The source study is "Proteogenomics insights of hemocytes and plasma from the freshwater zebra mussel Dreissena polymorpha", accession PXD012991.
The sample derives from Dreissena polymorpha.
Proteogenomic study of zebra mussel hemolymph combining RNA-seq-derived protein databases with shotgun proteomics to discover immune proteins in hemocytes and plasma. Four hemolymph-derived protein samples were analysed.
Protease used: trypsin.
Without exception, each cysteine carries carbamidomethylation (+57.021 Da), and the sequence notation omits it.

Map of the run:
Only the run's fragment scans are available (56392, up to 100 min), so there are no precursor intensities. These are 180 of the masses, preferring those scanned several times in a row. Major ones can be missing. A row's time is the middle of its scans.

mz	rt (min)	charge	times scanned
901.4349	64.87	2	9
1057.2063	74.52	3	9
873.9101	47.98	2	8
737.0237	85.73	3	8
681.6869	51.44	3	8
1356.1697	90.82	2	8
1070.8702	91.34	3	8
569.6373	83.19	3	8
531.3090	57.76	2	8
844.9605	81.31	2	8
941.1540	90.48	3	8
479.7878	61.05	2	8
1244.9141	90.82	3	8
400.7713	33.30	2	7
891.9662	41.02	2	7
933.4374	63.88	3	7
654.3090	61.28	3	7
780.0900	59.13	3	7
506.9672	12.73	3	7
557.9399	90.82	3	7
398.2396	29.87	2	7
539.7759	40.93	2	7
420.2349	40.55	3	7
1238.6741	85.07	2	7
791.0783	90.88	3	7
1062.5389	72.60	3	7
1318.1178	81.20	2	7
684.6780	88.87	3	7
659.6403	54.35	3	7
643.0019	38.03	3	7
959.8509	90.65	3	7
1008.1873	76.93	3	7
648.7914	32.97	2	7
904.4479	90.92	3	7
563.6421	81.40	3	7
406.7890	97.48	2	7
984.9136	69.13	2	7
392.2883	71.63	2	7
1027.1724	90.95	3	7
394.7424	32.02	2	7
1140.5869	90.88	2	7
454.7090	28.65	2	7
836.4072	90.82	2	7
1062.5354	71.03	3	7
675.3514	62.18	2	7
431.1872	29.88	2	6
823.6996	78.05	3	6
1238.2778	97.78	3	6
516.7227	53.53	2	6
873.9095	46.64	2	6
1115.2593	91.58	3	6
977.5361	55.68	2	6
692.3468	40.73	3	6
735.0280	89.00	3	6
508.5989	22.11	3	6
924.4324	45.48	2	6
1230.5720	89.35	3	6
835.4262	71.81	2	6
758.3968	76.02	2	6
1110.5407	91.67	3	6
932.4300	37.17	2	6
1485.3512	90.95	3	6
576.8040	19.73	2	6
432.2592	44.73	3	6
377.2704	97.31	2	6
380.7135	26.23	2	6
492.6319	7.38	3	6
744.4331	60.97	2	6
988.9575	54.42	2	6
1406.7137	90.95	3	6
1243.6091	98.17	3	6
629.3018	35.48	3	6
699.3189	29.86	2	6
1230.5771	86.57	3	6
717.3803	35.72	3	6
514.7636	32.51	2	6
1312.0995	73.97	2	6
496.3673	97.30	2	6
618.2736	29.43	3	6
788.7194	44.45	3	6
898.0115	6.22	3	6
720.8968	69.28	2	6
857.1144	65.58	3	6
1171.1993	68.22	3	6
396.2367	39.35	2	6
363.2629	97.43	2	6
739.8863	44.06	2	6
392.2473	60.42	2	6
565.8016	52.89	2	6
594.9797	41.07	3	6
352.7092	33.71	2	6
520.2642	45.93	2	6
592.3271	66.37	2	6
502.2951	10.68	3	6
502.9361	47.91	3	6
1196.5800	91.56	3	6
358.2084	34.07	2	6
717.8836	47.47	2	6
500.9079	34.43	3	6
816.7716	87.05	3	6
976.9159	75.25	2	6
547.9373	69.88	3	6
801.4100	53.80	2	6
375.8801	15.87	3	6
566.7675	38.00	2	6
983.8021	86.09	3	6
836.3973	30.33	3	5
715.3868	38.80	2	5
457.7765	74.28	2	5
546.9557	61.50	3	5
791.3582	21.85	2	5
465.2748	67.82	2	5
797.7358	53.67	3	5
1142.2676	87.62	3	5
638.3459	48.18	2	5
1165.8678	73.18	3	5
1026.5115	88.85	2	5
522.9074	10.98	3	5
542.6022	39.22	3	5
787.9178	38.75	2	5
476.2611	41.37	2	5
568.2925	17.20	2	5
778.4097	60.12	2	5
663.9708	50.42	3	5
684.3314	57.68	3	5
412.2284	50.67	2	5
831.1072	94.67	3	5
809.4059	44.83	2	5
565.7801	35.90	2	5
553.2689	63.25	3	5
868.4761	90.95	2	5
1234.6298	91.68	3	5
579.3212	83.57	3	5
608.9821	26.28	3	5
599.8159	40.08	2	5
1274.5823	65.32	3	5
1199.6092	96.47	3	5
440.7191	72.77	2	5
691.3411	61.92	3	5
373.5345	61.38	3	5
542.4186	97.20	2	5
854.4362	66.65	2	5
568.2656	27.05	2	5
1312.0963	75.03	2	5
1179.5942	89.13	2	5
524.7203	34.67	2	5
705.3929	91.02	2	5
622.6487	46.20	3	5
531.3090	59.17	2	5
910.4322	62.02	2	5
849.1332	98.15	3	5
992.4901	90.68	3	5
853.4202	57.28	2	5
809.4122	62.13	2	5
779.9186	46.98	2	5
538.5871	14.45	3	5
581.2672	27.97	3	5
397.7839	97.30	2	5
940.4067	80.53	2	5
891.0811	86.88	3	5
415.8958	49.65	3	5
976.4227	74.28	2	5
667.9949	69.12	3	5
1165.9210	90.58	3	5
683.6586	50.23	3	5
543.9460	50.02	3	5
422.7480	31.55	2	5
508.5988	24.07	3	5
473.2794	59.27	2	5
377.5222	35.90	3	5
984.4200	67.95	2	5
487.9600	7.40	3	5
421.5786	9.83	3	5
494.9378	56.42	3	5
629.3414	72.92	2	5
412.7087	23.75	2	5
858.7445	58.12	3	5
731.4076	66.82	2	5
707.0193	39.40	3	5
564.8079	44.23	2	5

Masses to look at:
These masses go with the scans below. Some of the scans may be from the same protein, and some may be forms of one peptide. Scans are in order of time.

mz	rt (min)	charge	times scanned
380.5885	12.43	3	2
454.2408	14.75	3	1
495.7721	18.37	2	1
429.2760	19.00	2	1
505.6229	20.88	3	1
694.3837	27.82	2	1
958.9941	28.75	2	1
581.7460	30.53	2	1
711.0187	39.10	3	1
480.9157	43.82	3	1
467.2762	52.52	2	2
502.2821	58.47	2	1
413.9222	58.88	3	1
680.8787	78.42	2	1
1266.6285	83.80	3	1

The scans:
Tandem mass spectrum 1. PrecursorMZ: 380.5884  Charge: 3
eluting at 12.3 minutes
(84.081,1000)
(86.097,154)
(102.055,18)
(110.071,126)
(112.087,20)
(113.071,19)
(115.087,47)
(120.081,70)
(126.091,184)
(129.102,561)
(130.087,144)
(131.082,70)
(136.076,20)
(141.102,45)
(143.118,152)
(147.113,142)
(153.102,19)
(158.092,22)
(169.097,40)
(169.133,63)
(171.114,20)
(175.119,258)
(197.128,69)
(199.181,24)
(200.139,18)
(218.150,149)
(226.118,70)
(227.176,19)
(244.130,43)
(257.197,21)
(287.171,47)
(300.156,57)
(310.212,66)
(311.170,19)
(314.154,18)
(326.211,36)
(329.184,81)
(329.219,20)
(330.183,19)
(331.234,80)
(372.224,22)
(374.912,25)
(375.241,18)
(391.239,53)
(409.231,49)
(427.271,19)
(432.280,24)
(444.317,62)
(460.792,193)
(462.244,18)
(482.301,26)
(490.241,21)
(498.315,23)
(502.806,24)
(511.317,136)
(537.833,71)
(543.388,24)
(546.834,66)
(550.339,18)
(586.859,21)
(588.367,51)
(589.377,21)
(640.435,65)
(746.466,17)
Peak annotations:
147.11 y1 +K
218.15 y2 +A
331.23 y3 +I
444.32 y4 +L
543.39 y5 +V
640.44 y6 +P
244.13 b2 +KD
372.22 b3 +K
129.10 y1-18
130.09 y1-17
200.14 y2-18
226.12 b2-18
374.91 precursor-17(3+)
84.08 immonium K-17
86.10 immonium L/I
Proposed peptides: {"KDKKPVLIAK": "99%"}
From: Translation elongation factor EF1B beta/delta subunit guanine nucleotide exchange domain-containing protein (DPMN_124029, A0A9D4GVE3)

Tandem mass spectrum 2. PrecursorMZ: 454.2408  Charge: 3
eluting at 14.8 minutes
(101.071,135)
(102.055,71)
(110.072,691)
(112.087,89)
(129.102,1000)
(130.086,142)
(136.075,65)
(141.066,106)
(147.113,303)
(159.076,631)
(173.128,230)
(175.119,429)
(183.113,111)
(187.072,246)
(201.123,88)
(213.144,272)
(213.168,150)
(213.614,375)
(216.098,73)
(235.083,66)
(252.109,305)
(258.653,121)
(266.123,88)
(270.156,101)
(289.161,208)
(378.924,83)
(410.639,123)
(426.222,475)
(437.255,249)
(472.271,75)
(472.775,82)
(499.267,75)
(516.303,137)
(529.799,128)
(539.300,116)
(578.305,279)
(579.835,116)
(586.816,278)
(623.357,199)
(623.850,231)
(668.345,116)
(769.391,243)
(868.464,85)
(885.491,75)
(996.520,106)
Peak annotations:
175.12 y1 +R
289.16 y2 +N
426.22 y3 +H
213.61 y3(2+)
539.30 y4 +I
270.16 y4(2+)
668.35 y5 +E
769.39 y6 +T
868.46 y7 +V
996.52 y8 +Q
101.07 immonium Q
102.06 immonium E
110.07 immonium H
112.09 immonium R-17
Proposed peptides: {"INHQVTEIHNR": "99%"}
From: Peroxisomal ATPase PEX1 (DPMN_139144, A0A9D4G5S8)

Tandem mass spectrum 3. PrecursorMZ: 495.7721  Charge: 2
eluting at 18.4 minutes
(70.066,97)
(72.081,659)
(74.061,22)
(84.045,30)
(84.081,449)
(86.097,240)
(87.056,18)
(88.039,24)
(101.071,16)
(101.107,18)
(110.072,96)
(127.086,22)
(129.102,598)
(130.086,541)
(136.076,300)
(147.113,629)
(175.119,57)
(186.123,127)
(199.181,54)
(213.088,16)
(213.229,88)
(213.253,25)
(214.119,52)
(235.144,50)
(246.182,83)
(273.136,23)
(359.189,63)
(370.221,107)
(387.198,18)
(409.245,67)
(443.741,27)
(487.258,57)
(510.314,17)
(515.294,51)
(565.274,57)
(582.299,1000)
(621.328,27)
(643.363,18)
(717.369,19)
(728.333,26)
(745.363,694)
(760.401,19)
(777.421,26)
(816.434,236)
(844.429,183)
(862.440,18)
Peak annotations:
147.11 y1 +K
246.18 y2 +V
409.25 y3 +Y
621.33 y5 +PD
777.42 y6 +R
214.12 b2 +NV
370.22 b3 +R
582.30 b5 +PD
745.36 b6 +Y
844.43 b7 +V
129.10 y1-18
130.09 y1-17
760.40 y6-17
565.27 b5-17
728.33 b6-17
87.06 a1
186.12 a2
717.37 a6
816.43 a7
487.26 precursor-17(2+)
213.09 internal PD
70.07 immonium P
72.08 immonium V
84.08 immonium K-17
88.04 immonium D
101.11 immonium K
136.08 immonium Y
Proposed peptides: {"NVRPDYVK": "99%"}
From: Superoxide dismutase (DPMN_013072, A0A9D4N6P8)

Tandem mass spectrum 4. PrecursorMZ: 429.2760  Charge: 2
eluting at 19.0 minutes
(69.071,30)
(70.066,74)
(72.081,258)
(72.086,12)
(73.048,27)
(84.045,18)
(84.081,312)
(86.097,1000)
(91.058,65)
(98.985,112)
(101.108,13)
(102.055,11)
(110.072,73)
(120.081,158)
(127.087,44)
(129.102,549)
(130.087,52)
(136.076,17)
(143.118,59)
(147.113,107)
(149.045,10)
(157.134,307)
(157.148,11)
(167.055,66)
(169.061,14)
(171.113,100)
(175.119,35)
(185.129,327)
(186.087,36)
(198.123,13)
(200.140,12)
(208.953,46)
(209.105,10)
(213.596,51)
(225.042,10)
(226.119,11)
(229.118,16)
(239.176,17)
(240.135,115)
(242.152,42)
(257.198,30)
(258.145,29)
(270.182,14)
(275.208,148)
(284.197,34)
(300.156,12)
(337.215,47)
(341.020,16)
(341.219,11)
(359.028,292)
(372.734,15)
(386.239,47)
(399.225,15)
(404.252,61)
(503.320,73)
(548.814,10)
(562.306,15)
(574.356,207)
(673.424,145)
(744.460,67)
Peak annotations:
147.11 y1 +K
275.21 y2 +K
404.25 y3 +E
503.32 y4 +V
574.36 y5 +A
673.42 y6 +V
337.22 y6(2+)
744.46 y7 +A
372.73 y7(2+)
185.13 b2 +LA
284.20 b3 +V
129.10 y1-18
130.09 y1-17
257.20 y2-18
386.24 y3-18
157.13 a2
143.12 internal AV-28
171.11 internal AV
229.12 internal VE
240.14 internal EK-18
242.15 internal AVA
258.15 internal EK
270.18 internal VAV
300.16 internal AVE
341.22 internal AVAV
399.23 internal VAVE
72.08 immonium V
84.05 immonium E-18
84.08 immonium K-17
86.10 immonium L/I
101.11 immonium K
102.06 immonium E
Proposed peptides: {"LAVAVEKK": "99%"}
From: Superoxide dismutase (DPMN_013072, A0A9D4N6P8)

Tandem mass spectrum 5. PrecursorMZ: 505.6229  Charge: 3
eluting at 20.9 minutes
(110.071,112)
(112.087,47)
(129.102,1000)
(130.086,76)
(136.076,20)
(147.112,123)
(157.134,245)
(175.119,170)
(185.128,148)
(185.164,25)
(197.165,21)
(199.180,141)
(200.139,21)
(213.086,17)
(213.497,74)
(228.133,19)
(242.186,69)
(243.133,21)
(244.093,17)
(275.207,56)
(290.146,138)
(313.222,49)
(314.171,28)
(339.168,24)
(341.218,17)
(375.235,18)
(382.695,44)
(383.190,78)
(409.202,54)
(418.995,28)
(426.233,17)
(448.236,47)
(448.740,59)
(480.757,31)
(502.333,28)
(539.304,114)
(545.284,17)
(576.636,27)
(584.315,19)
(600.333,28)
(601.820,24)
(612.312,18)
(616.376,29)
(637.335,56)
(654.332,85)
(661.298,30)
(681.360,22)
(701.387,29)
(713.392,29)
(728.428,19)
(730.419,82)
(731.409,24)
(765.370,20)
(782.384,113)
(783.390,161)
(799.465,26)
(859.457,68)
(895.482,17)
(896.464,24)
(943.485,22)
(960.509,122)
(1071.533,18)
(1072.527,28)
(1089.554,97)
Peak annotations:
147.11 y1 +K
275.21 y2 +K
502.33 y4 +NL
616.38 y5 +N
730.42 y6 +N
859.46 y7 +E
960.51 y8 +T
480.76 y8(2+)
1089.55 y9 +E
545.28 y9(2+)
601.82 y10(2+) +L
637.34 y11(2+) +A
701.39 y12(2+) +K
242.19 b2 +LK
313.22 b3 +A
129.10 y1-18
130.09 y1-17
713.39 y6-17
943.49 y8-17
1071.53 y9-18
1072.53 y9-17
612.31 b11-17(2+)
314.17 internal ALE
Proposed peptides: {"LKALETENNNLKK": "99%"}
From: Translation elongation factor EF1B beta/delta subunit guanine nucleotide exchange domain-containing protein (DPMN_124029, A0A9D4GVE3)

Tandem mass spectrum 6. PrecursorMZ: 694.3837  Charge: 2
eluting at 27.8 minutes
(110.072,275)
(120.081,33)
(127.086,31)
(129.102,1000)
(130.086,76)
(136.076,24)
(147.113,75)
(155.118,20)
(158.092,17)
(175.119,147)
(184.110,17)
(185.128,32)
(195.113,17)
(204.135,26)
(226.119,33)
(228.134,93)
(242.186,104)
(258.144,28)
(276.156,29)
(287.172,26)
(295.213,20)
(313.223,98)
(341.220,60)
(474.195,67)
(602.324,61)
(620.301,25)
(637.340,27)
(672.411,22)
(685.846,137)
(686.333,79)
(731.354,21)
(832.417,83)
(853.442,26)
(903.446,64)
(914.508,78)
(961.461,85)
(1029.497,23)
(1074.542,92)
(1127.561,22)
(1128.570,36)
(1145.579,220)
Peak annotations:
147.11 y1 +K
602.32 y5
832.42 y7 +TE
961.46 y8 +E
1074.54 y9 +L
1145.58 y10 +A
637.34 y11(2+) +K
242.19 b2 +LK
313.22 b3 +A
1127.56 b10
129.10 y1-18
130.09 y1-17
295.21 b3-18
1128.57 b10+i
Proposed peptides: {"LKALETENNNLK at M+1": "99%"}
From: Translation elongation factor EF1B beta/delta subunit guanine nucleotide exchange domain-containing protein (DPMN_124029, A0A9D4GVE3)

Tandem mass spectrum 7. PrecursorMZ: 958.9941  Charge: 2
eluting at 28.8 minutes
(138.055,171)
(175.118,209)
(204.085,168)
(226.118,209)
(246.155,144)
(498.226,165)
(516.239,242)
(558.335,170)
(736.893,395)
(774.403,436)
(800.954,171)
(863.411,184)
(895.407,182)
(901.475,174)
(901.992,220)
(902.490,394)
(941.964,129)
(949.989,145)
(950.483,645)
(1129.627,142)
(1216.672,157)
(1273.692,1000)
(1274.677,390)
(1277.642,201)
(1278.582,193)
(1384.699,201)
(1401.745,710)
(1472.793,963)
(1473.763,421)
Peak annotations:
175.12 y1 +R
246.16 y2 +A
558.34 y5 +LAQ
774.40 y7 +SE
902.49 y8 +K
1129.63 y10 +NL
1216.67 y11 +S
1273.69 y12 +G
1401.75 y13 +Q
1472.79 y14 +A
736.89 y14(2+)
800.95 y15(2+) +K
901.48 y17(2+) +SN
516.24 b5
1384.70 y13-17
498.23 b5-18
863.41 b17-17(2+)
949.99 precursor-18(2+)
950.48 precursor-17(2+)
Proposed peptides: {"DSNKAQGSNLKSELAQAR": "99%"}
From: Translation elongation factor EF1B beta/delta subunit guanine nucleotide exchange domain-containing protein (DPMN_124029, A0A9D4GVE3)

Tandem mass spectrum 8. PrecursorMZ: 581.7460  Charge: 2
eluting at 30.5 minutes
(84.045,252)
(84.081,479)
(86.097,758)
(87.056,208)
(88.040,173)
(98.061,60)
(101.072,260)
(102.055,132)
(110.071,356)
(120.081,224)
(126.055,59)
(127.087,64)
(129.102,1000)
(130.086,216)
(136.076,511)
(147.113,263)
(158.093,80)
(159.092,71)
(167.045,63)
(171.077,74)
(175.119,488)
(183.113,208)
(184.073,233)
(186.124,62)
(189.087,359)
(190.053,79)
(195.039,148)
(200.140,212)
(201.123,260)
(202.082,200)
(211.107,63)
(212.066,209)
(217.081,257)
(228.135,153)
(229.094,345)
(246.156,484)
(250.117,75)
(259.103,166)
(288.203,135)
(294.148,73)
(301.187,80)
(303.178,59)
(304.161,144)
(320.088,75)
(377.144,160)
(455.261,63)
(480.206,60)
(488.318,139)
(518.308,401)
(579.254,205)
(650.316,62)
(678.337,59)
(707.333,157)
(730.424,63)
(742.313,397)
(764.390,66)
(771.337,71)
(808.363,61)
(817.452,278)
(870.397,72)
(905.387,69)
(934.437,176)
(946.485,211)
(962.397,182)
Peak annotations:
147.11 y1 +K
294.15 y2 +M[+15.9949]
480.21 y4 +DA
771.34 y7 +GSF
229.09 b2 +NN
129.10 y1-18
130.09 y1-17
301.19 y3-64
650.32 y6-64
707.33 y7-64
870.40 y8-64
212.07 b2-17
87.06 a1
84.08 immonium K-17
88.04 immonium D
120.08 immonium F
136.08 immonium Y
Proposed peptides: {"NNYGSFDAM[+15.9949]K": "99%"}
From: Superoxide dismutase (DPMN_013072, A0A9D4N6P8)

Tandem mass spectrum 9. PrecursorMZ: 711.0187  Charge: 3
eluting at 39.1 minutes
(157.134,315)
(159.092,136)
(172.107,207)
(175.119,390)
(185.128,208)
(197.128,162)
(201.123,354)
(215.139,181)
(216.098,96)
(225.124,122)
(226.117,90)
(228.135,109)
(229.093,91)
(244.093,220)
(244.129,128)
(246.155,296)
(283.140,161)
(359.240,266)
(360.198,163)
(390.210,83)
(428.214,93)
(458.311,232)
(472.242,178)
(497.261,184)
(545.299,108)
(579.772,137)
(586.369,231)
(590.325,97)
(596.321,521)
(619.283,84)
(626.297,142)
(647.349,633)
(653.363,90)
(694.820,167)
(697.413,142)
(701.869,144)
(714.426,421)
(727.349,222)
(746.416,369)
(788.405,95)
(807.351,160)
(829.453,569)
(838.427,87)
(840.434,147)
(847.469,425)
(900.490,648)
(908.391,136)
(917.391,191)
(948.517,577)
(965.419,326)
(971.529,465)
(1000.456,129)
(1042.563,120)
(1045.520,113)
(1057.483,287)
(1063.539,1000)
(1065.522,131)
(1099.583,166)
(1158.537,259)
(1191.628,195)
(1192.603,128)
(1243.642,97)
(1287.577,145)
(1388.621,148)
Peak annotations:
175.12 y1 +R
246.16 y2 +A
359.24 y3 +L
458.31 y4 +V
586.37 y5 +Q
714.43 y6 +Q
829.45 y7 +D
900.49 y8 +A
971.53 y9 +A
1042.56 y10 +A
1099.58 y11 +G
1243.64 y13 +GS
185.13 b2 +AL
428.21 b4 +NE
157.13 a2
216.10 internal SGA
Proposed peptides: {"ALNEGSSQTGSGAAADQQVLAR": "99%"}
From: Translation elongation factor EF1B beta/delta subunit guanine nucleotide exchange domain-containing protein (DPMN_124029, A0A9D4GVE3)

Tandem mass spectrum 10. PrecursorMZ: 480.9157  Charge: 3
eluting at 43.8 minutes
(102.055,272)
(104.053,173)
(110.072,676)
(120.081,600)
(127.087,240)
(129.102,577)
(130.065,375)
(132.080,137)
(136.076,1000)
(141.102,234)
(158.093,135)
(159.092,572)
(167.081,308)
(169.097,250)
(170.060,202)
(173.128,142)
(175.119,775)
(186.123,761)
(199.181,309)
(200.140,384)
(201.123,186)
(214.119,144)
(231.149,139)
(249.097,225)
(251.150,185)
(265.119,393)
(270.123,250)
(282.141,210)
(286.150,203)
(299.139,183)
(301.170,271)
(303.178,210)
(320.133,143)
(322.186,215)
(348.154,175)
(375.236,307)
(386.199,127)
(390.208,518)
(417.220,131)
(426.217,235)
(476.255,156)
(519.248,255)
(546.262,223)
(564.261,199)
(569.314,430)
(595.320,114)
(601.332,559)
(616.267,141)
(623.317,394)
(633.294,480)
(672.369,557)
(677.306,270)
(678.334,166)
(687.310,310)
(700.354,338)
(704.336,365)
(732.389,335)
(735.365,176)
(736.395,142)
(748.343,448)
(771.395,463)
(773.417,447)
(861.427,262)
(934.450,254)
Peak annotations:
175.12 y1 +R
303.18 y2 +Q
390.21 y3 +S
519.25 y4 +E
633.29 y5 +N
704.34 y6 +A
476.26 b4
623.32 b5 +F
736.40 b6 +L
158.09 y1-17
286.15 y2-17
616.27 y5-17
687.31 y6-17
595.32 a5
348.15 internal FAE
102.06 immonium E
120.08 immonium F
Proposed peptides: {"KFAEFLANESQR at M+1": "99%"}
From: Coatomer subunit epsilon (DPMN_073255, A0A9D4BYP7)

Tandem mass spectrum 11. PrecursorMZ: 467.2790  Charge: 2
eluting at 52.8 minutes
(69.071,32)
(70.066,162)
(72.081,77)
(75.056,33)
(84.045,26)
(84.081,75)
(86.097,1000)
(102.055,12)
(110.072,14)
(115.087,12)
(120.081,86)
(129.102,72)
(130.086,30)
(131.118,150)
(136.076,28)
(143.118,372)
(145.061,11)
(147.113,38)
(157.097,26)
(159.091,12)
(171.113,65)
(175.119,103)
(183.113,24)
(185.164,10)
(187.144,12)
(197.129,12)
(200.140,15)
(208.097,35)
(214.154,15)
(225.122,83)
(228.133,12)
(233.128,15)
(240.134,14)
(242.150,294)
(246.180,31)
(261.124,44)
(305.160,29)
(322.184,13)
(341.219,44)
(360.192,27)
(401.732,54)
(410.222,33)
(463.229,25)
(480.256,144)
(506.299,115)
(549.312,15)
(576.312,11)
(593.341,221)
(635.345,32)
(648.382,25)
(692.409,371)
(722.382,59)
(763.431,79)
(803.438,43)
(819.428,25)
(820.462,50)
Peak annotations:
175.12 y1 +R
322.18 y2 +F
480.26 y4 +GT
593.34 y5 +I
692.41 y6 +V
820.46 y7 +Q
242.15 b2 +IQ
341.22 b3 +V
305.16 y2-17
463.23 y4-17
576.31 y5-17
803.44 y7-17
401.73 y7-18(2+)
225.12 b2-17
214.15 a2
143.12 internal IG-28
171.11 internal IG
200.14 internal QV-28
228.13 internal QV
72.08 immonium V
84.05 immonium Q-17
86.10 immonium L/I
120.08 immonium F
Proposed peptides: {"IQVIGTFR": "99%"}
From: DNA replication licensing factor MCM3 (DPMN_068947, A0A9D3Z3D3)

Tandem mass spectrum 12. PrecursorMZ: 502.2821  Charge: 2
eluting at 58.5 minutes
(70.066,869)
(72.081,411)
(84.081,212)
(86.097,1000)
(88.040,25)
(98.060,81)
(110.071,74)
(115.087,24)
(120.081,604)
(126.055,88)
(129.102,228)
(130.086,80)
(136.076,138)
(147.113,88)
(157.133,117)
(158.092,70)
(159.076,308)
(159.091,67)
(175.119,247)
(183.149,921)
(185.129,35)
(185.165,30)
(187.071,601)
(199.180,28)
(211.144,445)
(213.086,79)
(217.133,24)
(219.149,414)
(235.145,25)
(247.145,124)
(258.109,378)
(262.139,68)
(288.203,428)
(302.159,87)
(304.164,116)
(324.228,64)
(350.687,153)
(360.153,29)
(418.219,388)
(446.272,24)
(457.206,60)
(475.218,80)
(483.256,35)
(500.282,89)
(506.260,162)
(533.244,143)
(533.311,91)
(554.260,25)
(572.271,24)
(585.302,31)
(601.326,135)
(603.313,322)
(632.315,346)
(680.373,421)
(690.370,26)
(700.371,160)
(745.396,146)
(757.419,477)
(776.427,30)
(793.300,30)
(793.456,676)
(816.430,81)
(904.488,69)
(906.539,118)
Peak annotations:
175.12 y1 +R
288.20 y2 +L
500.28 y4 +PD
757.42 y7 +GVT
904.49 y8 +F
247.15 b2 +VF
304.16 b3 +G
158.09 y1-17
483.26 y4-17
219.15 a2
70.07 immonium P
72.08 immonium V
86.10 immonium L/I
88.04 immonium D
120.08 immonium F
Proposed peptides: {"VFGVTPDLR": "99%"}
From: Alpha-2-macroglobulin bait region domain-containing protein (DPMN_036569, A0A9D4MBR8)
Probable co-eluting peptide: DAALVDGWR/2 at m/z 501.75, with b2 187.07, b3 258.11, y3 418.22, y4 533.24, y5 632.32, y6 745.40, y7 816.43

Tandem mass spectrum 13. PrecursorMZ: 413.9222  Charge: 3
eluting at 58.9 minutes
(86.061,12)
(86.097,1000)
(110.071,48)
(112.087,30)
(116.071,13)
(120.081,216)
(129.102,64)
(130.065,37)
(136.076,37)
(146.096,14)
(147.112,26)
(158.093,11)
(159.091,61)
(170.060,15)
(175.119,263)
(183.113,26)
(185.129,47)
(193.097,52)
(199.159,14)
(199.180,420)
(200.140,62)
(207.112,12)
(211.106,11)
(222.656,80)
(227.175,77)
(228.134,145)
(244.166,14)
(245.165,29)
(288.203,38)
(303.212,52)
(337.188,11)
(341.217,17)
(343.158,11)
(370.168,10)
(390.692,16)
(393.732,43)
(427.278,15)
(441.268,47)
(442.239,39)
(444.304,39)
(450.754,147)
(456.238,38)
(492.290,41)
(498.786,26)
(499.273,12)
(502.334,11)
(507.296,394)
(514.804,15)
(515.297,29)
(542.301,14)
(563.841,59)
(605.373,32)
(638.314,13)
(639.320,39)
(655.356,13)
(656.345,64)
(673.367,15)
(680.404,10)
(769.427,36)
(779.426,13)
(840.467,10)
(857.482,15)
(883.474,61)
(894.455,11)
Peak annotations:
175.12 y1 +R
444.30 y3 +LR
222.66 y3(2+)
673.37 y5 +ND
337.19 y5(2+)
393.73 y6(2+) +I
450.75 y7(2+) +N
507.30 y8(2+) +I
563.84 y9(2+) +I
227.18 b2 +LI
158.09 y1-17
427.28 y3-17
542.30 y4-17
656.35 y5-17
769.43 y6-17
883.47 y7-17
442.24 y7-17(2+)
498.79 y8-17(2+)
779.43 b7-17
199.18 a2
200.14 internal IN-28
228.13 internal IN
341.22 internal IIN
343.16 internal IND
86.10 immonium L/I
112.09 immonium R-17
Proposed peptides: {"LIININDLRR": "99%"}
From: DNA replication licensing factor MCM3 (DPMN_068947, A0A9D3Z3D3)

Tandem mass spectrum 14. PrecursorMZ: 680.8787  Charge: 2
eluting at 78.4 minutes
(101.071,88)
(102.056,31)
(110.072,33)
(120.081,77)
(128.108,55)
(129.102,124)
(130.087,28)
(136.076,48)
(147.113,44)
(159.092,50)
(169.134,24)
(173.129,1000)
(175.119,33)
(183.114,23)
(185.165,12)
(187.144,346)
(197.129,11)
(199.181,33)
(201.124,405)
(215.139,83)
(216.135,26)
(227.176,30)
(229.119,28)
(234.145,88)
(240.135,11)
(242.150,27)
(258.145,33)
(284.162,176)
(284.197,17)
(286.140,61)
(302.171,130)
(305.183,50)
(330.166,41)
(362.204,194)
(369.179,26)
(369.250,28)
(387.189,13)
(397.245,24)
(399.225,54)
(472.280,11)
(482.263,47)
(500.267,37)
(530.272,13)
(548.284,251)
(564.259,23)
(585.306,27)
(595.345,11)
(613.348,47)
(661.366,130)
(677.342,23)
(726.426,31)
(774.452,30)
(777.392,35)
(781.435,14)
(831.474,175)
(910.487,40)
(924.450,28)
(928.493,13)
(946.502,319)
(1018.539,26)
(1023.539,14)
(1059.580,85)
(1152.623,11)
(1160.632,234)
Peak annotations:
147.11 y1 +K
234.15 y2 +S
305.18 y3 +A
362.20 y4 +G
548.28 y5 +W
661.37 y6 +L
774.45 y7 +L
831.47 y8 +G
946.50 y9 +D
1059.58 y10 +I
1160.63 y11 +T
201.12 b2 +TV
302.17 b3 +T
129.10 y1-18
130.09 y1-17
216.14 y2-18
928.49 y9-18
183.11 b2-18
284.16 b3-18
397.25 b4-18
173.13 a2
187.14 internal TI-28
197.13 internal TI-18
199.18 internal LL-28
215.14 internal TI
227.18 internal LL
229.12 internal ID
284.20 internal GLL
286.14 internal IDG
330.17 internal TID
387.19 internal TIDG
399.23 internal IDGL
159.09 immonium W
Proposed peptides: {"TVTIDGLLWGASK": "99%"}
From: Translation elongation factor EF1B beta/delta subunit guanine nucleotide exchange domain-containing protein (DPMN_124029, A0A9D4GVE3)
Probable co-eluting peptide: FLVHNVAELEVLLM[+15.9949]QNR/3 at m/z 681.04, with y1 175.12, y4 564.26, y5 677.34, b7 781.44, y8 1018.54

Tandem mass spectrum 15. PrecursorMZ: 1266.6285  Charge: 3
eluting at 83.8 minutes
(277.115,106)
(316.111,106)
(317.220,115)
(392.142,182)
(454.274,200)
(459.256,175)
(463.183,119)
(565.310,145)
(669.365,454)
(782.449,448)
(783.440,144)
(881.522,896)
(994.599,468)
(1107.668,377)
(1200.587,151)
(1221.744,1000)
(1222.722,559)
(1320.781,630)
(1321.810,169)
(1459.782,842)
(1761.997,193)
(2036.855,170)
Peak annotations:
317.22 y3 +LGK
454.27 y4 +H
669.37 y6 +SQ
782.45 y7 +L
881.52 y8 +V
994.60 y9 +I
1107.67 y10 +L
1221.74 y11 +N
1320.78 y12 +V
277.12 b2 +FE
392.14 b3 +D
463.18 b4 +A
2036.86 b18
565.31 y5-17
316.11 internal EDA
Proposed peptides: {"FEDAEGCLQEALDKDSNNPETLVNLIVLSQHLGK at M+1": "55%", "FEDAEGCLQEALDKDSNNPETLVN[+0.9840]LIVLSQHLGK": "25%"}
The extra dalton could be deamidation or an isotope peak.
From: Coatomer subunit epsilon (DPMN_073255, A0A9D4BYP7)

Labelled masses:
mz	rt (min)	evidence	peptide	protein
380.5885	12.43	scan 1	KDKKPVLIAK	Translation elongation factor EF1B beta/delta subunit guanine nucleotide exchange domain-containing protein (A0A9D4GVE3)
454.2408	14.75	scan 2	INHQVTEIHNR	Peroxisomal ATPase PEX1 (A0A9D4G5S8)
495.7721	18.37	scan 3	NVRPDYVK	Superoxide dismutase (A0A9D4N6P8)
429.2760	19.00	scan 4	LAVAVEKK	Superoxide dismutase (A0A9D4N6P8)
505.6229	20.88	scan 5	LKALETENNNLKK	Translation elongation factor EF1B beta/delta subunit guanine nucleotide exchange domain-containing protein (A0A9D4GVE3)
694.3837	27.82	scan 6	LKALETENNNLK at M+1	Translation elongation factor EF1B beta/delta subunit guanine nucleotide exchange domain-containing protein (A0A9D4GVE3)
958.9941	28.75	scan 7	DSNKAQGSNLKSELAQAR	Translation elongation factor EF1B beta/delta subunit guanine nucleotide exchange domain-containing protein (A0A9D4GVE3)
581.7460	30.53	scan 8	NNYGSFDAM[+15.9949]K	Superoxide dismutase (A0A9D4N6P8)
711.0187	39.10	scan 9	ALNEGSSQTGSGAAADQQVLAR	Translation elongation factor EF1B beta/delta subunit guanine nucleotide exchange domain-containing protein (A0A9D4GVE3)
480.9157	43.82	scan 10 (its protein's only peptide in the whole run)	KFAEFLANESQR at M+1	Coatomer subunit epsilon (A0A9D4BYP7) (rests on one peptide)
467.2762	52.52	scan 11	IQVIGTFR	DNA replication licensing factor MCM3 (A0A9D3Z3D3)
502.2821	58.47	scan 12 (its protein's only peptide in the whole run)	VFGVTPDLR	Alpha-2-macroglobulin bait region domain-containing protein (A0A9D4MBR8) (rests on one peptide)
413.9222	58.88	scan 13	LIININDLRR	DNA replication licensing factor MCM3 (A0A9D3Z3D3)
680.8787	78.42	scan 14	TVTIDGLLWGASK	Translation elongation factor EF1B beta/delta subunit guanine nucleotide exchange domain-containing protein (A0A9D4GVE3)
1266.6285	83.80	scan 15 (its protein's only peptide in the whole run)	FEDAEGCLQEALDKDSNNPETLVNLIVLSQHLGK at M+1 (uncertain)	Coatomer subunit epsilon (A0A9D4BYP7) (rests on one peptide)

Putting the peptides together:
- Scans 1, 5, 6, 7, 9 and 14: 6 peptides of Translation elongation factor EF1B beta/delta subunit guanine nucleotide exchange domain-containing protein (DPMN_124029, A0A9D4GVE3). These scans cover residues 41-58, 64-98, 173-182 and 207-219 of its 268 residues.
- Scans 3, 4 and 8: 3 peptides of Superoxide dismutase (DPMN_013072, A0A9D4N6P8). These scans cover residues 69-76, 123-132 and 195-202 of its 224 residues.
- Scans 10 and 15: 2 peptides of Coatomer subunit epsilon (DPMN_073255, A0A9D4BYP7). These scans cover residues 77-88 and 223-256 of its 301 residues.
- Scans 11 and 13: 2 peptides of DNA replication licensing factor MCM3 (DPMN_068947, A0A9D3Z3D3). These scans cover residues 48-57 and 236-243 of its 691 residues.